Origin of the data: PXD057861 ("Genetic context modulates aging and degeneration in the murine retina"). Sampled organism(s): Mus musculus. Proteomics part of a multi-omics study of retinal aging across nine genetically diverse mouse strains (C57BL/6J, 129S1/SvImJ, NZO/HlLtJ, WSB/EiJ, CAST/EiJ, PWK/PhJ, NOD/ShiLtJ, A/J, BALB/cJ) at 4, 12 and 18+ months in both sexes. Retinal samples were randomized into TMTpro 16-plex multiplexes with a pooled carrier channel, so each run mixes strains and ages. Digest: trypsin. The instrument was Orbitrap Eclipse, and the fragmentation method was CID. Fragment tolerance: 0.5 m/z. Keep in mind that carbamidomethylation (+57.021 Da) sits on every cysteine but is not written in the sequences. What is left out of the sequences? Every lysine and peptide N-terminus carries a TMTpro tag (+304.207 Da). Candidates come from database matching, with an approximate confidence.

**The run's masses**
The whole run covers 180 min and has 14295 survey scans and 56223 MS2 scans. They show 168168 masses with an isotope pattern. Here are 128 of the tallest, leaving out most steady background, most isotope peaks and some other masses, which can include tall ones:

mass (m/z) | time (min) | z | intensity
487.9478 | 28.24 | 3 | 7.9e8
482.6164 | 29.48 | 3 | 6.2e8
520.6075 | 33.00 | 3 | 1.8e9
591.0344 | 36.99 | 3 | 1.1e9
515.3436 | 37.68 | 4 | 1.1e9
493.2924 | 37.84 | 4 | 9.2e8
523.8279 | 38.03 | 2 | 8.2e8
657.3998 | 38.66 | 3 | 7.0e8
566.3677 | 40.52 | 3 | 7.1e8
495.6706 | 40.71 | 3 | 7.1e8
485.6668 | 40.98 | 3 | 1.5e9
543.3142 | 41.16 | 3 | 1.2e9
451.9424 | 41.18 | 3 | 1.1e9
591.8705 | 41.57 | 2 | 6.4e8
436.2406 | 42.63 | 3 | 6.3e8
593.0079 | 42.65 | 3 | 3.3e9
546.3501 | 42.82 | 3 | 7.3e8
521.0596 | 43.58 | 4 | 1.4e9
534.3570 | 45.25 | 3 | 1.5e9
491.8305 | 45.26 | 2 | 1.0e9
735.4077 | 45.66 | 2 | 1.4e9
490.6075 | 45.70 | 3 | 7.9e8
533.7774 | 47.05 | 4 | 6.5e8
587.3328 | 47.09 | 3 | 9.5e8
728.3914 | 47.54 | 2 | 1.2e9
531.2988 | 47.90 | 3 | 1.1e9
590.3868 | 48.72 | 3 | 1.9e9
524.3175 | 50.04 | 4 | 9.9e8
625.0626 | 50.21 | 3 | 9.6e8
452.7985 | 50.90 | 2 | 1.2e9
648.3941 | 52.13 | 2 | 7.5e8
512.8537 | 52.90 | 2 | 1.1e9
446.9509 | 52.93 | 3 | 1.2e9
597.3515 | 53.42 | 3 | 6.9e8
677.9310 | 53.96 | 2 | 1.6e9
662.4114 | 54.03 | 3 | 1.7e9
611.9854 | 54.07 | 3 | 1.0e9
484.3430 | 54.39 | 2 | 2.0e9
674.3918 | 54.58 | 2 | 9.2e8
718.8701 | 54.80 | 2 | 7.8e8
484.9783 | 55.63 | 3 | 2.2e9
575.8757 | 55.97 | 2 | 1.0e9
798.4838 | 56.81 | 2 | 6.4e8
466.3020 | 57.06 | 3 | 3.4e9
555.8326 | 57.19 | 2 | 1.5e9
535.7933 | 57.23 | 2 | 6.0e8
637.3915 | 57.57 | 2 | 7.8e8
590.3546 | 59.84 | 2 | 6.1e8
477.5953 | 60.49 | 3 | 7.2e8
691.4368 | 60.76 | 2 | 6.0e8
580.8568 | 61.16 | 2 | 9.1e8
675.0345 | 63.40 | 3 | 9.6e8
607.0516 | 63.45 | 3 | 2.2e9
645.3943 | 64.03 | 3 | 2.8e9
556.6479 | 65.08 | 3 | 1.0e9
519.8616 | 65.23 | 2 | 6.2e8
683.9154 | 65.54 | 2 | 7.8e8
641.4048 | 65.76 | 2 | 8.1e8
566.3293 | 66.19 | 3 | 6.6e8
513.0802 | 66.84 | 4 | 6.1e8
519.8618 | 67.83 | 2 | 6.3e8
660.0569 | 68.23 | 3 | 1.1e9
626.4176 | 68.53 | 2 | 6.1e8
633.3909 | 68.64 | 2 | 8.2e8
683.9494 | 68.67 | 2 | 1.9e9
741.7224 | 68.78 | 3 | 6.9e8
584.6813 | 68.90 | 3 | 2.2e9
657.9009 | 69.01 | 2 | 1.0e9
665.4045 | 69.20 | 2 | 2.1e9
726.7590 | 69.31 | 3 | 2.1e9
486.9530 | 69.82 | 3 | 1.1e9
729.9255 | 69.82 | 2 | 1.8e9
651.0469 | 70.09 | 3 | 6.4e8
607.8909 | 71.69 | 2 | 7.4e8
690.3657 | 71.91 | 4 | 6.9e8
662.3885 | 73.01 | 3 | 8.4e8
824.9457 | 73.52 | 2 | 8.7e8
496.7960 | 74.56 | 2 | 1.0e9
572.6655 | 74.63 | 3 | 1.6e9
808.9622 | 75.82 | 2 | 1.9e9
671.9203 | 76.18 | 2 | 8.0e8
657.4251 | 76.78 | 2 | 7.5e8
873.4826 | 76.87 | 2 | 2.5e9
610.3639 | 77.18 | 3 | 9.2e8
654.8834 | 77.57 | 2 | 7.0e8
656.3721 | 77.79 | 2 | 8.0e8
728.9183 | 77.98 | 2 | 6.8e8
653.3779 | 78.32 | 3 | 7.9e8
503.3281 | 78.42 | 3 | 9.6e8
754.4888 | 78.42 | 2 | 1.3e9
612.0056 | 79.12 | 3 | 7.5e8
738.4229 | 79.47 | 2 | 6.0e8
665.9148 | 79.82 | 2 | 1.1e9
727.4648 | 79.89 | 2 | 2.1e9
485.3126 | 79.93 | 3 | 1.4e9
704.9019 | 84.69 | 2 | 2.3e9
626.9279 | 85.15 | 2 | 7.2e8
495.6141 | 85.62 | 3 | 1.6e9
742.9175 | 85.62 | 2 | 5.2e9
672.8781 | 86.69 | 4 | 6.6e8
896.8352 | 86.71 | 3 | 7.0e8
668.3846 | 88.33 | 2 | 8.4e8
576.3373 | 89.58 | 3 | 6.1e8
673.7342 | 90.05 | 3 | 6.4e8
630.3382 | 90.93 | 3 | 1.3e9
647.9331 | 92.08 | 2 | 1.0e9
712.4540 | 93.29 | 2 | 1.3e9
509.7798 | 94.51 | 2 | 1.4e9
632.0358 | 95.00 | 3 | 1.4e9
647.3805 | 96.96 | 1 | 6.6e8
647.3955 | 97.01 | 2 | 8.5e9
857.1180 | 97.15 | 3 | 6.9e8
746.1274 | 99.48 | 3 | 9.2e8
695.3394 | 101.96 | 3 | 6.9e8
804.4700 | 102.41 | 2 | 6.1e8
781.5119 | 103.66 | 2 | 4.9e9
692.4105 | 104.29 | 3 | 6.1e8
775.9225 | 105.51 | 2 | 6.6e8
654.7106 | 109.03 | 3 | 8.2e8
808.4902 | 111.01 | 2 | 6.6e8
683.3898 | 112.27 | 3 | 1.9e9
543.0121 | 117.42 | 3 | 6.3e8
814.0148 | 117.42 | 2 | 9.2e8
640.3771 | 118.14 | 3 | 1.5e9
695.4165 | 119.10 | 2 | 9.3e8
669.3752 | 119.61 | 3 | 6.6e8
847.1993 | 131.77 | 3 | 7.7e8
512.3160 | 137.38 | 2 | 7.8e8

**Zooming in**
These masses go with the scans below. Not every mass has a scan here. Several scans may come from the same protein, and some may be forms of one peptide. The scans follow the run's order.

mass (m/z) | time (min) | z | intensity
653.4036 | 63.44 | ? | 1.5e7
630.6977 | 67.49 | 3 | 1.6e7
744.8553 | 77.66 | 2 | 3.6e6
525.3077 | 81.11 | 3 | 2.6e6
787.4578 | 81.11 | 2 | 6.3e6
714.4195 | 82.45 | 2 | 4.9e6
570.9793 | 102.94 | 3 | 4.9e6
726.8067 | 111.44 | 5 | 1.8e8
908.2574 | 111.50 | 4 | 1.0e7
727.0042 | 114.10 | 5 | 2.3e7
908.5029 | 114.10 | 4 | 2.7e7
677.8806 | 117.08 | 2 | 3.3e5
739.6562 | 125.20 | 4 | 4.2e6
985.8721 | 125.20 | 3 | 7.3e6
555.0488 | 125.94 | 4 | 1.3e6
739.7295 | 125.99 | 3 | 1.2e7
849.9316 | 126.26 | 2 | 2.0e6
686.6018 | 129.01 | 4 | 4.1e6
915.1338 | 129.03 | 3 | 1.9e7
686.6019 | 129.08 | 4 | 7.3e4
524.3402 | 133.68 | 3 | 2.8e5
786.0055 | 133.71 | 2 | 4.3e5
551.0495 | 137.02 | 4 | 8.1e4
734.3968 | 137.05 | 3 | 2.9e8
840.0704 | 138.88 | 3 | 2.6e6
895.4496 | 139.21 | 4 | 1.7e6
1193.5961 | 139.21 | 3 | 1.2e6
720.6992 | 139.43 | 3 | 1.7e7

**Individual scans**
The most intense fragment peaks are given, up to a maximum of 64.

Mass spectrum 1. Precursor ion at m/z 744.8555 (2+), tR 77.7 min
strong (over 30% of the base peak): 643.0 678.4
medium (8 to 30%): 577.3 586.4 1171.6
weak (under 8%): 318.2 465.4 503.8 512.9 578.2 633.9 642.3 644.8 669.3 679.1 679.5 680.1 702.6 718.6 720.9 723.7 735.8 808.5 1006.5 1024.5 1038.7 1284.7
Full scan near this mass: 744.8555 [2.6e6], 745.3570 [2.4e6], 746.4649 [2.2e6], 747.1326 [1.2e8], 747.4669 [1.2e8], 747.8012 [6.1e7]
Proposed peptide: SGETEDTFIAD
Assignment confidence: very likely, 90%
Other candidates: none
Annotated peaks: 318.2 (y3), 808.5 (b5), 1006.5 (b7-H2O), 1024.5 (b7), 1171.6 (b8), 1284.7 (b9)

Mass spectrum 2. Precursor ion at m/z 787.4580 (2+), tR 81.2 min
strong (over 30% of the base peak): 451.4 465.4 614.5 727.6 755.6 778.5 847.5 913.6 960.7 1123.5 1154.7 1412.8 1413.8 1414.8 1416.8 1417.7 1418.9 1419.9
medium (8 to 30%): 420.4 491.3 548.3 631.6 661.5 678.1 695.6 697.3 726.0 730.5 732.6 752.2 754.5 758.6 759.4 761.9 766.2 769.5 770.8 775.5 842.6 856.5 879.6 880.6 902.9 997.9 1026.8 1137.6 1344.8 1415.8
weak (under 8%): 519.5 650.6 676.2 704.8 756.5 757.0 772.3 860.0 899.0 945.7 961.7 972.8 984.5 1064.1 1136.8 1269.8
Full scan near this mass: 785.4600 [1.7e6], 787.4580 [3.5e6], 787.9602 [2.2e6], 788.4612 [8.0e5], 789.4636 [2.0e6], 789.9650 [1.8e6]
Proposed peptide: DQLADLYK
Assignment confidence: near certain, 99%
Other candidates: none
Annotated peaks: 420.4 (b1), 451.4 (y1), 614.5 (y2), 661.5 (b3), 727.6 (y3), 732.6 (b4), 778.5 (p-H2O 2+), 842.6 (y4), 847.5 (b5), 913.6 (y5), 960.7 (b6), 961.7 (b6 iso1), 1026.8 (y6), 1136.8 (y7-H2O), 1154.7 (y7)

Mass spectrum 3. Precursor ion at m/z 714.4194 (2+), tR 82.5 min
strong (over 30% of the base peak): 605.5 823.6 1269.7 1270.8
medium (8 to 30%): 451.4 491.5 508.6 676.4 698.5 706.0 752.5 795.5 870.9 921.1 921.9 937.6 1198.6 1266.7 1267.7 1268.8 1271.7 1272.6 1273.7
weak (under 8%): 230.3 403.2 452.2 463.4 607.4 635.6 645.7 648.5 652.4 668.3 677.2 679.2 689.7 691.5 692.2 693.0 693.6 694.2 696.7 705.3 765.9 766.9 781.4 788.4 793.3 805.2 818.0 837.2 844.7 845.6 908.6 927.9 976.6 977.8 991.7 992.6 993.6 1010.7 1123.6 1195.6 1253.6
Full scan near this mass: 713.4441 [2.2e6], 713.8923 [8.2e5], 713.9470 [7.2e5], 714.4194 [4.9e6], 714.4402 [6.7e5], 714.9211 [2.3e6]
Proposed peptide: WNAFPGK
Assignment confidence: near certain, 98%
Other candidates: none
Annotated peaks: 451.4 (y1), 463.4 (a1), 491.5 (b1 or y2-NH3), 508.6 (y2), 605.5 (y3), 648.5 (a3), 676.4 (b3), 677.2 (b3 iso1), 752.5 (y4), 795.5 (a4), 823.6 (y5), 937.6 (y6)

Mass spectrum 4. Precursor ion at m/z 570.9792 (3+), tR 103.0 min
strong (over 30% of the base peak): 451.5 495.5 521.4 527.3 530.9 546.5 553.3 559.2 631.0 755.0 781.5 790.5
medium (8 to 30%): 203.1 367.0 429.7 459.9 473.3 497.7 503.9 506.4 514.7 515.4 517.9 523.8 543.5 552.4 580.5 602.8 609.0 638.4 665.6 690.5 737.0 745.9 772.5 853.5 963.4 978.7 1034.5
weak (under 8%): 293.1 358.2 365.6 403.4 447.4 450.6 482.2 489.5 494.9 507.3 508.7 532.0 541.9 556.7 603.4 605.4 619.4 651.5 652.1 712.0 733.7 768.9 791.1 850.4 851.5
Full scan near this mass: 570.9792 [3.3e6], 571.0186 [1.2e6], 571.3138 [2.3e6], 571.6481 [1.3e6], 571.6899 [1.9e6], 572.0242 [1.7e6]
Proposed peptide: AAVPSGASTGIYEAL
Assignment confidence: very likely, 90%
Other candidates: none
Annotated peaks: 203.1 (y2), 447.4 (b2), 473.3 (b8 2+), 495.5 (y4), 523.8 (b9 2+), 543.5 (b10-H2O 2+), 546.5 (b3), 552.4 (b10 2+), 609.0 (b11 2+), 665.6 (y6), 690.5 (b12 2+), 755.0 (b13 2+), 781.5 (b14-H2O 2+), 790.5 (b14 2+), 853.5 (y8)

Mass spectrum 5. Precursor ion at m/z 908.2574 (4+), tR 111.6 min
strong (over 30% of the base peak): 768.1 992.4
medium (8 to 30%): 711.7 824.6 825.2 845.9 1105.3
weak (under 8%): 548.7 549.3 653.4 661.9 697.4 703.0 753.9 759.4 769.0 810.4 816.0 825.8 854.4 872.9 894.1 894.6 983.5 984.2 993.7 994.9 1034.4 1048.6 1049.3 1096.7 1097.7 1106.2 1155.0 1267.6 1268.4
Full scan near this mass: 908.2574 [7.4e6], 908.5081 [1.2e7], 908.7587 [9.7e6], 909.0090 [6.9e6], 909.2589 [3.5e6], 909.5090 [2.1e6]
Proposed peptide: HIADLAGNPEVILPVPAFNVINGGSHAGNK
Assignment confidence: very likely, 90%
Other candidates: none
Annotated peaks: 548.7 (b8 2+), 711.7 (b11 2+), 768.1 (b12 2+), 824.6 (b13 2+), 845.9 (y22 3+ or y14 2+), 894.1 (y15 2+), 992.4 (y17 2+), 1048.6 (y18 2+), 1105.3 (y19 2+), 1155.0 (y20 2+)

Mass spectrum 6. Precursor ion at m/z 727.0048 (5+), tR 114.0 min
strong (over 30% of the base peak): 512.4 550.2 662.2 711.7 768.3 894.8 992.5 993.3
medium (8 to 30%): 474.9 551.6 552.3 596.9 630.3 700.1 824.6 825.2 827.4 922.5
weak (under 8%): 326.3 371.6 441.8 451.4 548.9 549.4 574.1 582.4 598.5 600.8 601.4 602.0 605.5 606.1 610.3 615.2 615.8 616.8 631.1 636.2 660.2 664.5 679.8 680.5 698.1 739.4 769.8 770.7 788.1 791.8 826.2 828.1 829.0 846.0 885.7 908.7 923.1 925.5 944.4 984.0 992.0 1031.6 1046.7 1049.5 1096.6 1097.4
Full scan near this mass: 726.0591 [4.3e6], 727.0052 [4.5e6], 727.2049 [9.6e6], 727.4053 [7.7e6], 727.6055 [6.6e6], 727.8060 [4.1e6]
Compared with scan 5, this peptide measures about 0.99 Da heavier. The peaks in common include that scan's b8 2+, b11 2+, b12 2+, b13 2+ and y17 2+.
Proposed peptide: HIADLAGNPEVILPVPAFNVIN[Deamidated]GGSHAGNK
Assignment confidence: very likely, 85%
Other candidates: HIADLAGNPEVILPVPAFNVINGGSHAGN[Deamidated]K - long shot, 10%
The fragments leave the site open.
Annotated peaks, assuming the first: 548.9 (b8 2+), 574.1 (y9 2+), 596.9 (y15 3+), 630.3 (y10 2+), 662.2 (y17 3+ or b10 2+), 700.1 (y18 3+), 711.7 (b11 2+), 768.3 (b12 2+), 770.7 (y20 3+), 824.6 (b13 2+), 894.8 (y15 2+), 922.5 (b15 2+), 992.5 (y17 2+)

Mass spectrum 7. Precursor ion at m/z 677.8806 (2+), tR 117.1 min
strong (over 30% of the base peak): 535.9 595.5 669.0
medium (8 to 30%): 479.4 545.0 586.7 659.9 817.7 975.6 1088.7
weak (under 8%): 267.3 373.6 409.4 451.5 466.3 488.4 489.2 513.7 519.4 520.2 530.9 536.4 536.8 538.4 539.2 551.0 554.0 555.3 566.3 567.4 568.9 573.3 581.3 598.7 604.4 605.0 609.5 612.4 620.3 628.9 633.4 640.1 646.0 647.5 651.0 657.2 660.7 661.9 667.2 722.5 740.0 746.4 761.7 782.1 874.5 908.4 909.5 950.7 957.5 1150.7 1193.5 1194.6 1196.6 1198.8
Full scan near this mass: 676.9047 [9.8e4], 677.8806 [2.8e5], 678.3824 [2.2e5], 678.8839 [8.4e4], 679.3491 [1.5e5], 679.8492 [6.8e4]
Proposed peptide: GAAELAGTLTF
Assignment confidence: near certain, 99%
Other candidates: none
Annotated peaks: 267.3 (y2), 538.4 (y5), 539.2 (y5 iso1), 609.5 (y6), 633.4 (b4), 669.0 (p-H2O 2+), 722.5 (y7), 746.4 (b5), 817.7 (b6), 874.5 (b7), 957.5 (b8-H2O), 975.6 (b8), 1088.7 (b9)

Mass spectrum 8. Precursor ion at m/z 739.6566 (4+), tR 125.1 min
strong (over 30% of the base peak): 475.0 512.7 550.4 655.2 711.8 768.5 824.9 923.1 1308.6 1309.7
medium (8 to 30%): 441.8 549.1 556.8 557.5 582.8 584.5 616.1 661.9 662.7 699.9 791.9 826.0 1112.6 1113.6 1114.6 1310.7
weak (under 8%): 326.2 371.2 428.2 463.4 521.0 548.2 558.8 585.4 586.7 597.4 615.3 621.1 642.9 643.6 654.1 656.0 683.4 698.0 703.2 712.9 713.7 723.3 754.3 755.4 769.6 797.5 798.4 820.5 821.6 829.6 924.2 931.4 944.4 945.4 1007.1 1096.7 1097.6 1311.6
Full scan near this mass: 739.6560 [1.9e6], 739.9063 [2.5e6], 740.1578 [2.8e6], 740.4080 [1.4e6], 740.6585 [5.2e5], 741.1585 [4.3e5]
Compared with scan 5, this peptide measures about 674.40 Da lighter. Shared peaks include scan 5's b8 2+ and b13 2+. Shifted by that mass, divided by the ion's charge: scan 5's y15 2+ to 556.8 (y11 2+ here), y17 2+ to 655.2 (y13 2+ here).
Proposed peptide: HIADLAGNPEVILPVPAFNVINGGSH
Assignment confidence: near certain, 99%
Other candidates: none
Annotated peaks: 371.2 (b4 2+), 463.4 (b6 2+), 549.1 (b8 2+), 556.8 (y11 2+), 584.5 (y6), 585.4 (y6 iso1), 655.2 (y13 2+), 661.9 (b10 2+), 683.4 (y7), 711.8 (y14 2+ or b11 2+), 723.3 (b4-H2O), 797.5 (y8), 824.9 (b13 2+), 944.4 (y9), 1096.7 (b8), 1097.6 (b8 iso1), 1112.6 (y11), 1308.6 (y13)

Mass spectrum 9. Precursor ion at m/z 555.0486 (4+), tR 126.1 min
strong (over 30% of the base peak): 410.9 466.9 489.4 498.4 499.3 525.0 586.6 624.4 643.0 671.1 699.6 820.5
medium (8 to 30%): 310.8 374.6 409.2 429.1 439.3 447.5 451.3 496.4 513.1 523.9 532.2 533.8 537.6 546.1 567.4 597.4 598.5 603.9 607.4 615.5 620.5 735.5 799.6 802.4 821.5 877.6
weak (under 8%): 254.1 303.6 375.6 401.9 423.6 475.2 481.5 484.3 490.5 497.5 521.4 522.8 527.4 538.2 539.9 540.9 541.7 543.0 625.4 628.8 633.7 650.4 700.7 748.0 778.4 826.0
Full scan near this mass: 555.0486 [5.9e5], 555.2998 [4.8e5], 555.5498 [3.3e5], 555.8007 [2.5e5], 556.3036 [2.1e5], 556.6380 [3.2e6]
Proposed peptide: LAMQEFM[Oxidation]ILPVGASSFR
Assignment confidence: near certain, 99%
Other candidates: none
Annotated peaks: 409.2 (y3), 410.9 (y8 2+), 489.4 (b2), 490.5 (b2 iso1), 496.4 (y4), 497.5 (y4 iso1), 523.9 (y10 2+), 567.4 (y5), 597.4 (y11 2+), 607.4 (y6-NH3), 620.5 (b3), 624.4 (y6), 625.4 (y6 iso1), 643.0 (b8 2+), 671.1 (y12 2+), 699.6 (b9 2+), 735.5 (y13 2+), 748.0 (b10 2+), 799.6 (y14 2+), 802.4 (y8-H2O), 820.5 (y8), 821.5 (y8 iso1), 826.0 (b12 2+), 877.6 (b5)

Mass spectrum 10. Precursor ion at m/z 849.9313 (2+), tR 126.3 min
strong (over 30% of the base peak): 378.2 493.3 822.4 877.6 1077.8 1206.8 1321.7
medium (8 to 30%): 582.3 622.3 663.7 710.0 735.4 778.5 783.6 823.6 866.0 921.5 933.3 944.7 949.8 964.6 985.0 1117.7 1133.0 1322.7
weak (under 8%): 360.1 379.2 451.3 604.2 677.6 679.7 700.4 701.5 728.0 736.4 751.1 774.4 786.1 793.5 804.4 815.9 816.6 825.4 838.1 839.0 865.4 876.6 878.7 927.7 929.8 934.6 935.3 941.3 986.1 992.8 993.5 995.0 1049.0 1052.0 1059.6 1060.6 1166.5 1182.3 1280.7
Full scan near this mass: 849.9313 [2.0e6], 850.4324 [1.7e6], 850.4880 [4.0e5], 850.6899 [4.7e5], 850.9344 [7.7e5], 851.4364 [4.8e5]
Proposed peptide: NYPVVSIEDPFD
Assignment confidence: near certain, 99%
Other candidates: none
Annotated peaks: 360.1 (y3-H2O), 378.2 (y3), 379.2 (y3 iso1), 493.3 (y4), 582.3 (b2), 604.2 (y5-H2O), 622.3 (y5), 735.4 (y6), 736.4 (y6 iso1), 778.5 (b4), 804.4 (y7-H2O), 822.4 (y7), 877.6 (b5), 878.7 (b5 iso1), 921.5 (y8), 964.6 (b6), 1060.6 (b7-NH3), 1077.8 (b7), 1117.7 (y10), 1206.8 (b8), 1280.7 (y11), 1321.7 (b9), 1322.7 (b9 iso1)

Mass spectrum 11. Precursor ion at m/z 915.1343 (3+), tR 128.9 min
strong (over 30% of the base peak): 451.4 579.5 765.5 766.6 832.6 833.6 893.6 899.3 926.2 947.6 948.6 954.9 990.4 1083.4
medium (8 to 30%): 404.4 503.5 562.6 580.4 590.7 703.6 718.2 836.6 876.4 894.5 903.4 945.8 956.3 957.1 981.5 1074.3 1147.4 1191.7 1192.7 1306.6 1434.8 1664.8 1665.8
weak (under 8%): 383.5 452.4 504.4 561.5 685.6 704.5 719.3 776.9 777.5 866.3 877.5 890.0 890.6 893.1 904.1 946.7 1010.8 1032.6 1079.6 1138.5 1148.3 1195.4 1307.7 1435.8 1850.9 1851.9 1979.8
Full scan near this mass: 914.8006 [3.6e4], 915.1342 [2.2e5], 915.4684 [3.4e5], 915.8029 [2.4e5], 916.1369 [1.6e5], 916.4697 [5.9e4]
Proposed peptide: VVSIEDPFDQDDWGAWQK
Assignment confidence: near certain, 99%
Other candidates: none
Annotated peaks: 383.5 (y3 2+), 404.4 (b1), 451.4 (y1), 452.4 (y1 iso1), 503.5 (b2), 504.4 (b2 iso1), 561.5 (y2-H2O), 579.5 (y2), 580.4 (y2 iso1), 685.6 (b4-H2O), 703.6 (b4), 704.5 (b4 iso1), 718.2 (b10 2+), 765.5 (y3), 766.6 (y3 iso1), 776.9 (y10 2+), 832.6 (b5), 836.6 (y4), 890.0 (y12-H2O 2+), 893.6 (y5), 894.5 (y5 iso1), 899.3 (y12 2+), 926.2 (b13 2+), 947.6 (b6), 948.6 (b6 iso1), 954.9 (b14 2+), 956.3 (y13 2+), 981.5 (b15-H2O 2+ or b15-NH3 2+), 990.4 (b15 2+), 1074.3 (b16-H2O 2+), 1079.6 (y6), 1083.4 (b16 2+), 1147.4 (b17 2+), 1191.7 (b8), 1192.7 (b8 iso1), 1306.6 (b9), 1307.7 (b9 iso1), 1434.8 (b10), 1435.8 (b10 iso1), 1664.8 (b12), 1665.8 (b12 iso1), 1850.9 (b13)

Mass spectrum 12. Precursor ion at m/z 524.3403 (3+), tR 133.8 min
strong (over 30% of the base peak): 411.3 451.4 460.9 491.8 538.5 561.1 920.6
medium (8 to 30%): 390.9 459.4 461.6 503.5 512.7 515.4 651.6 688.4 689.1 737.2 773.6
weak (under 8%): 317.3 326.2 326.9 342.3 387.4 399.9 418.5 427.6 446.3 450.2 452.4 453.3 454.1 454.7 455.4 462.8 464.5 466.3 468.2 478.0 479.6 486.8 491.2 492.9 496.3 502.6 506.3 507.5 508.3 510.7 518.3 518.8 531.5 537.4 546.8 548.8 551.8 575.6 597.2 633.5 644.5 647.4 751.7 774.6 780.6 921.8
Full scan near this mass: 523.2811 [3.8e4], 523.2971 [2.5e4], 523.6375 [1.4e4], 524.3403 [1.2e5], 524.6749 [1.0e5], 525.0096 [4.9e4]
Proposed peptide: IILEFLSK
Assignment confidence: near certain, 99%
Other candidates: none
Annotated peaks: 387.4 (b4 2+), 390.9 (y4-H2O 2+), 399.9 (y4 2+), 451.4 (y1), 452.4 (y1 iso1), 460.9 (b5 2+), 503.5 (a2), 531.5 (b2), 538.5 (y2), 561.1 (b7 2+), 633.5 (y3-H2O), 644.5 (b3), 651.6 (y3), 773.6 (b4), 774.6 (b4 iso1), 780.6 (y4-H2O), 920.6 (b5), 921.8 (b5 iso1)

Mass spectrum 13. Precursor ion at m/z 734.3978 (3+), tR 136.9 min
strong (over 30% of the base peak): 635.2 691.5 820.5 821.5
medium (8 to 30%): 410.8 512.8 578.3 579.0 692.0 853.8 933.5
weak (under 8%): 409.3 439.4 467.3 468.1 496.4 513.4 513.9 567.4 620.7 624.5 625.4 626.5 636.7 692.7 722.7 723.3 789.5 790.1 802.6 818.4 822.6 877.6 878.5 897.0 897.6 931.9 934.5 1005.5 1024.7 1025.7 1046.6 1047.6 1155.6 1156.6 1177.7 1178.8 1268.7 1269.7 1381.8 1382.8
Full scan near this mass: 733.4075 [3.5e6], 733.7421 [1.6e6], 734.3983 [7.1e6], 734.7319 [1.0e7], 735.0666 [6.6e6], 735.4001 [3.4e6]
Compared with scan 9, the neutral mass is about 15.99 Da lighter. Recurring here: that scan's b5, y3, y4, y5, y6, y8 and y8 2+. Shifted by that mass, divided by the ion's charge: scan 9's b8 2+ to 635.2, b9 2+ to 691.5.
Proposed peptide: LAMQEFMILPVGASSFR
Assignment confidence: near certain, 99%
Other candidates: none
Annotated peaks: 409.3 (y3), 410.8 (y8 2+), 467.3 (y9 2+), 496.4 (y4), 512.8 (b6 2+), 567.4 (y5), 578.3 (b7 2+), 624.5 (y6), 625.4 (y6 iso1), 635.2 (b8 2+), 691.5 (b9 2+), 723.3 (y7), 820.5 (y8), 821.5 (y8 iso1), 853.8 (b13 2+), 877.6 (b5), 878.5 (b5 iso1), 933.5 (y9), 934.5 (y9 iso1), 1024.7 (b6), 1025.7 (b6 iso1), 1046.6 (y10), 1047.6 (y10 iso1), 1155.6 (b7), 1156.6 (b7 iso1), 1177.7 (y11), 1178.8 (y11 iso1), 1268.7 (b8), 1269.7 (b8 iso1), 1381.8 (b9)

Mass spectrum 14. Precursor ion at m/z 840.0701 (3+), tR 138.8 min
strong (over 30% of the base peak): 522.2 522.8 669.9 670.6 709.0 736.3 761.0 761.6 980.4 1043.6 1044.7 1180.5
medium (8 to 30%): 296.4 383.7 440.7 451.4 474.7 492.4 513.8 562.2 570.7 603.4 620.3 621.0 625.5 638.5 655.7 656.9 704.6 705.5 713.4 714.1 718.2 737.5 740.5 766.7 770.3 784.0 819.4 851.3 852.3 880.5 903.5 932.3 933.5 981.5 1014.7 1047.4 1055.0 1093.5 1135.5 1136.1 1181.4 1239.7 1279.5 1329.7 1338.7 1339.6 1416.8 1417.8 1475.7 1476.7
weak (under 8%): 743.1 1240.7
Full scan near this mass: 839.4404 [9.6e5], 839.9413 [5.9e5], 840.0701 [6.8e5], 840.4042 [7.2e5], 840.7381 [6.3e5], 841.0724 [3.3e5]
Proposed peptide: SFVQNYPVVSIEDPFDQDD
Assignment confidence: near certain, 99%
Other candidates: none
Annotated peaks: 638.5 (b3), 669.9 (b9 2+), 704.6 (b10-H2O 2+), 713.4 (b10 2+), 736.3 (y6), 737.5 (y6 iso1), 761.0 (b11-H2O 2+), 770.3 (b11 2+), 851.3 (y7), 852.3 (y7 iso1), 880.5 (b5), 980.4 (y8), 981.5 (y8 iso1), 1043.6 (b6), 1044.7 (b6 iso1), 1093.5 (y9), 1135.5 (b17 2+), 1180.5 (y10), 1181.4 (y10 iso1), 1239.7 (b8), 1240.7 (b8 iso1), 1279.5 (y11), 1338.7 (b9), 1339.6 (b9 iso1), 1475.7 (y13), 1476.7 (y13 iso1)

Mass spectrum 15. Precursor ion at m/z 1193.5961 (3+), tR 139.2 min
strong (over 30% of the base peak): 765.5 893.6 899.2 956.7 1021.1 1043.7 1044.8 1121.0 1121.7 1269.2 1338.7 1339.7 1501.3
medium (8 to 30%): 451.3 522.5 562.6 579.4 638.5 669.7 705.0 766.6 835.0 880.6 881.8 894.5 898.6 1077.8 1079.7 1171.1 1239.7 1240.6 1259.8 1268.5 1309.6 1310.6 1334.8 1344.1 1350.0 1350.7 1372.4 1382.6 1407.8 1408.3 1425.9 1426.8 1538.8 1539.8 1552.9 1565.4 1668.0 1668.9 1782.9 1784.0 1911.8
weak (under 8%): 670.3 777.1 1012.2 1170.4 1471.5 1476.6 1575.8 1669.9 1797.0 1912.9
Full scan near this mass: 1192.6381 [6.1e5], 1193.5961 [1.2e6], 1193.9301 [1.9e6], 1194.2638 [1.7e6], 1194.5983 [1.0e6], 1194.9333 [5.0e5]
Compared with scan 11, this peptide measures about 835.39 Da heavier. Shared peaks include that scan's y1, y2, y3, y5, y6, y10 2+, y12 2+ and y13 2+. Moved by the same mass: scan 11's b1 to 1239.7 (b8 here), b2 to 1338.7 (b9 here), b4 to 1538.8 (b11 here), b5 to 1668.0 (b12 here), b6 to 1782.9 (b13 here).
Proposed peptide: SFVQNYPVVSIEDPFDQDDWGAWQK
Assignment confidence: near certain, 99%
Other candidates: none
Annotated peaks: 451.3 (y1), 522.5 (b6 2+), 579.4 (y2), 638.5 (b3), 765.5 (y3), 766.6 (y3 iso1), 777.1 (y10 2+), 880.6 (b5), 893.6 (y5), 894.5 (y5 iso1), 899.2 (y12 2+), 956.7 (y13 2+), 1012.2 (y14-H2O 2+), 1021.1 (y14 2+), 1043.7 (b6), 1044.8 (b6 iso1), 1077.8 (y15 2+), 1079.7 (y6), 1121.0 (y16 2+), 1170.4 (y17 2+), 1239.7 (b8), 1240.6 (b8 iso1), 1259.8 (y19-H2O 2+), 1268.5 (y19 2+), 1309.6 (y8), 1334.8 (b20-H2O 2+), 1338.7 (b9), 1339.7 (b9 iso1), 1350.0 (y20 2+), 1372.4 (b21 2+), 1407.8 (b10-H2O or b22 2+), 1425.9 (b10), 1426.8 (b10 iso1), 1471.5 (y22 2+), 1538.8 (b11), 1539.8 (b11 iso1), 1668.0 (b12), 1668.9 (b12 iso1), 1782.9 (b13), 1784.0 (b13 iso1), 1797.0 (y12), 1911.8 (y13), 1912.9 (y13 iso1)

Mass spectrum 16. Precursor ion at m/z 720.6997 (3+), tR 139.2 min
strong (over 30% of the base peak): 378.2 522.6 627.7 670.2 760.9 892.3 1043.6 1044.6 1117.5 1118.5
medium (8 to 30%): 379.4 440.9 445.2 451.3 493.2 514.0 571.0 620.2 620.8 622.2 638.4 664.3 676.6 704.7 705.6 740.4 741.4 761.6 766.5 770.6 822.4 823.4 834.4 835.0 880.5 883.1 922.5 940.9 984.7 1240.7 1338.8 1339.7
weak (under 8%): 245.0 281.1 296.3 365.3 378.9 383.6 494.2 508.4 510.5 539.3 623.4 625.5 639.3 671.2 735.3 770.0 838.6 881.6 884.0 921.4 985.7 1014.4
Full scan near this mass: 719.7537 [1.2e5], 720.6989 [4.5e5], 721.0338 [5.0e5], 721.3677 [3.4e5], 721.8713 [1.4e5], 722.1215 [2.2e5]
Against scan 14, this peptide measures about 358.11 Da lighter. The peaks in common include that scan's b3, b5, b6, b9, b9 2+ and b11 2+. Moved by the same mass: scan 14's y6 to 378.2 (y3 here), y7 to 493.2 (y4 here), y8 to 622.2 (y5 here), y9 to 735.3 (y6 here), y10 to 822.4 (y7 here).
Proposed peptide: SFVQNYPVVSIEDPFD
Assignment confidence: near certain, 99%
Other candidates: none
Annotated peaks: 281.1 (y2), 378.2 (y3), 440.9 (b5 2+), 493.2 (y4), 494.2 (y4 iso1), 522.6 (b6 2+), 539.3 (b2), 571.0 (b7 2+), 620.8 (b8 2+), 622.2 (y5), 623.4 (y5 iso1), 638.4 (b3), 670.2 (b9 2+), 704.7 (b10-H2O 2+), 735.3 (y6), 760.9 (b11-H2O 2+), 766.5 (b4), 770.0 (b11 2+), 822.4 (y7), 823.4 (y7 iso1), 834.4 (b12 2+), 880.5 (b5), 881.6 (b5 iso1), 883.1 (b13-H2O 2+), 892.3 (b13 2+), 921.4 (y8), 940.9 (b14 2+), 1043.6 (b6), 1044.6 (b6 iso1), 1117.5 (y10), 1118.5 (y10 iso1), 1338.8 (b9), 1339.7 (b9 iso1)

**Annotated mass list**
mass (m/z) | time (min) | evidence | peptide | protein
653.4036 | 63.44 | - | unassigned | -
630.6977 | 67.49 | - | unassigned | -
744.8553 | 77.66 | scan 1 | SGETEDTFIAD | Eno1 (or a close relative)
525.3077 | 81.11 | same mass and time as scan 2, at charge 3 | DQLADLYK | Eno1
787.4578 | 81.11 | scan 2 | DQLADLYK | Eno1
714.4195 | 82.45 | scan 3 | WNAFPGK | Gpm6b (or a close relative)
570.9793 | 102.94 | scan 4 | AAVPSGASTGIYEAL | Eno1 (or a close relative)
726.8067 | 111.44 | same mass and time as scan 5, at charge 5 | HIADLAGNPEVILPVPAFNVINGGSHAGNK | Eno1
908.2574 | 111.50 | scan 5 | HIADLAGNPEVILPVPAFNVINGGSHAGNK | Eno1
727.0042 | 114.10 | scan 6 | HIADLAGNPEVILPVPAFNVIN[Deamidated]GGSHAGNK (site uncertain) | Eno1
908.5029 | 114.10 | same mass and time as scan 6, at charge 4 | HIADLAGNPEVILPVPAFNVIN[Deamidated]GGSHAGNK (site uncertain) | Eno1
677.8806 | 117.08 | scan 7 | GAAELAGTLTF | Znf385a
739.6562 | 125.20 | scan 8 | HIADLAGNPEVILPVPAFNVINGGSH | Eno1
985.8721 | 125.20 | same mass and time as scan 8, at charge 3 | HIADLAGNPEVILPVPAFNVINGGSH | Eno1
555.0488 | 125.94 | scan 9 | LAMQEFM[Oxidation]ILPVGASSFR | Eno1
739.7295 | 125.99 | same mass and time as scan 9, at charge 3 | LAMQEFM[Oxidation]ILPVGASSFR | Eno1
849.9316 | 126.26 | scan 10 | NYPVVSIEDPFD | Eno1 (or a close relative)
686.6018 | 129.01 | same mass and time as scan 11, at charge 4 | VVSIEDPFDQDDWGAWQK | Eno1
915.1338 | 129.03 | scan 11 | VVSIEDPFDQDDWGAWQK | Eno1
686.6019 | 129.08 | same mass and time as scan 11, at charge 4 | VVSIEDPFDQDDWGAWQK | Eno1
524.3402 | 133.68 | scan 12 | IILEFLSK | Msh2
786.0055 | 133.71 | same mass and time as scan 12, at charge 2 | IILEFLSK | Msh2
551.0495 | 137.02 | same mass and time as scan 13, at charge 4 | LAMQEFMILPVGASSFR | Eno1
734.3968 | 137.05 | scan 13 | LAMQEFMILPVGASSFR | Eno1
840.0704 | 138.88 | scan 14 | SFVQNYPVVSIEDPFDQDD | Eno1
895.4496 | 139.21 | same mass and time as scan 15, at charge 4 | SFVQNYPVVSIEDPFDQDDWGAWQK | Eno1
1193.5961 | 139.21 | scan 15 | SFVQNYPVVSIEDPFDQDDWGAWQK | Eno1
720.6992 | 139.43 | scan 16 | SFVQNYPVVSIEDPFD | Eno1

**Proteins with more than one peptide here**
- Scans 1, 2, 4, 5, 6, 8, 9, 10, 11, 13, 14, 15 and 16: 11 peptides of Alpha-enolase (Eno1, P17182). These scans cover residues 33-47, 133-179, 274-306 and 373-383 of its 434 residues. 3 of the peptides could also come from a close relative.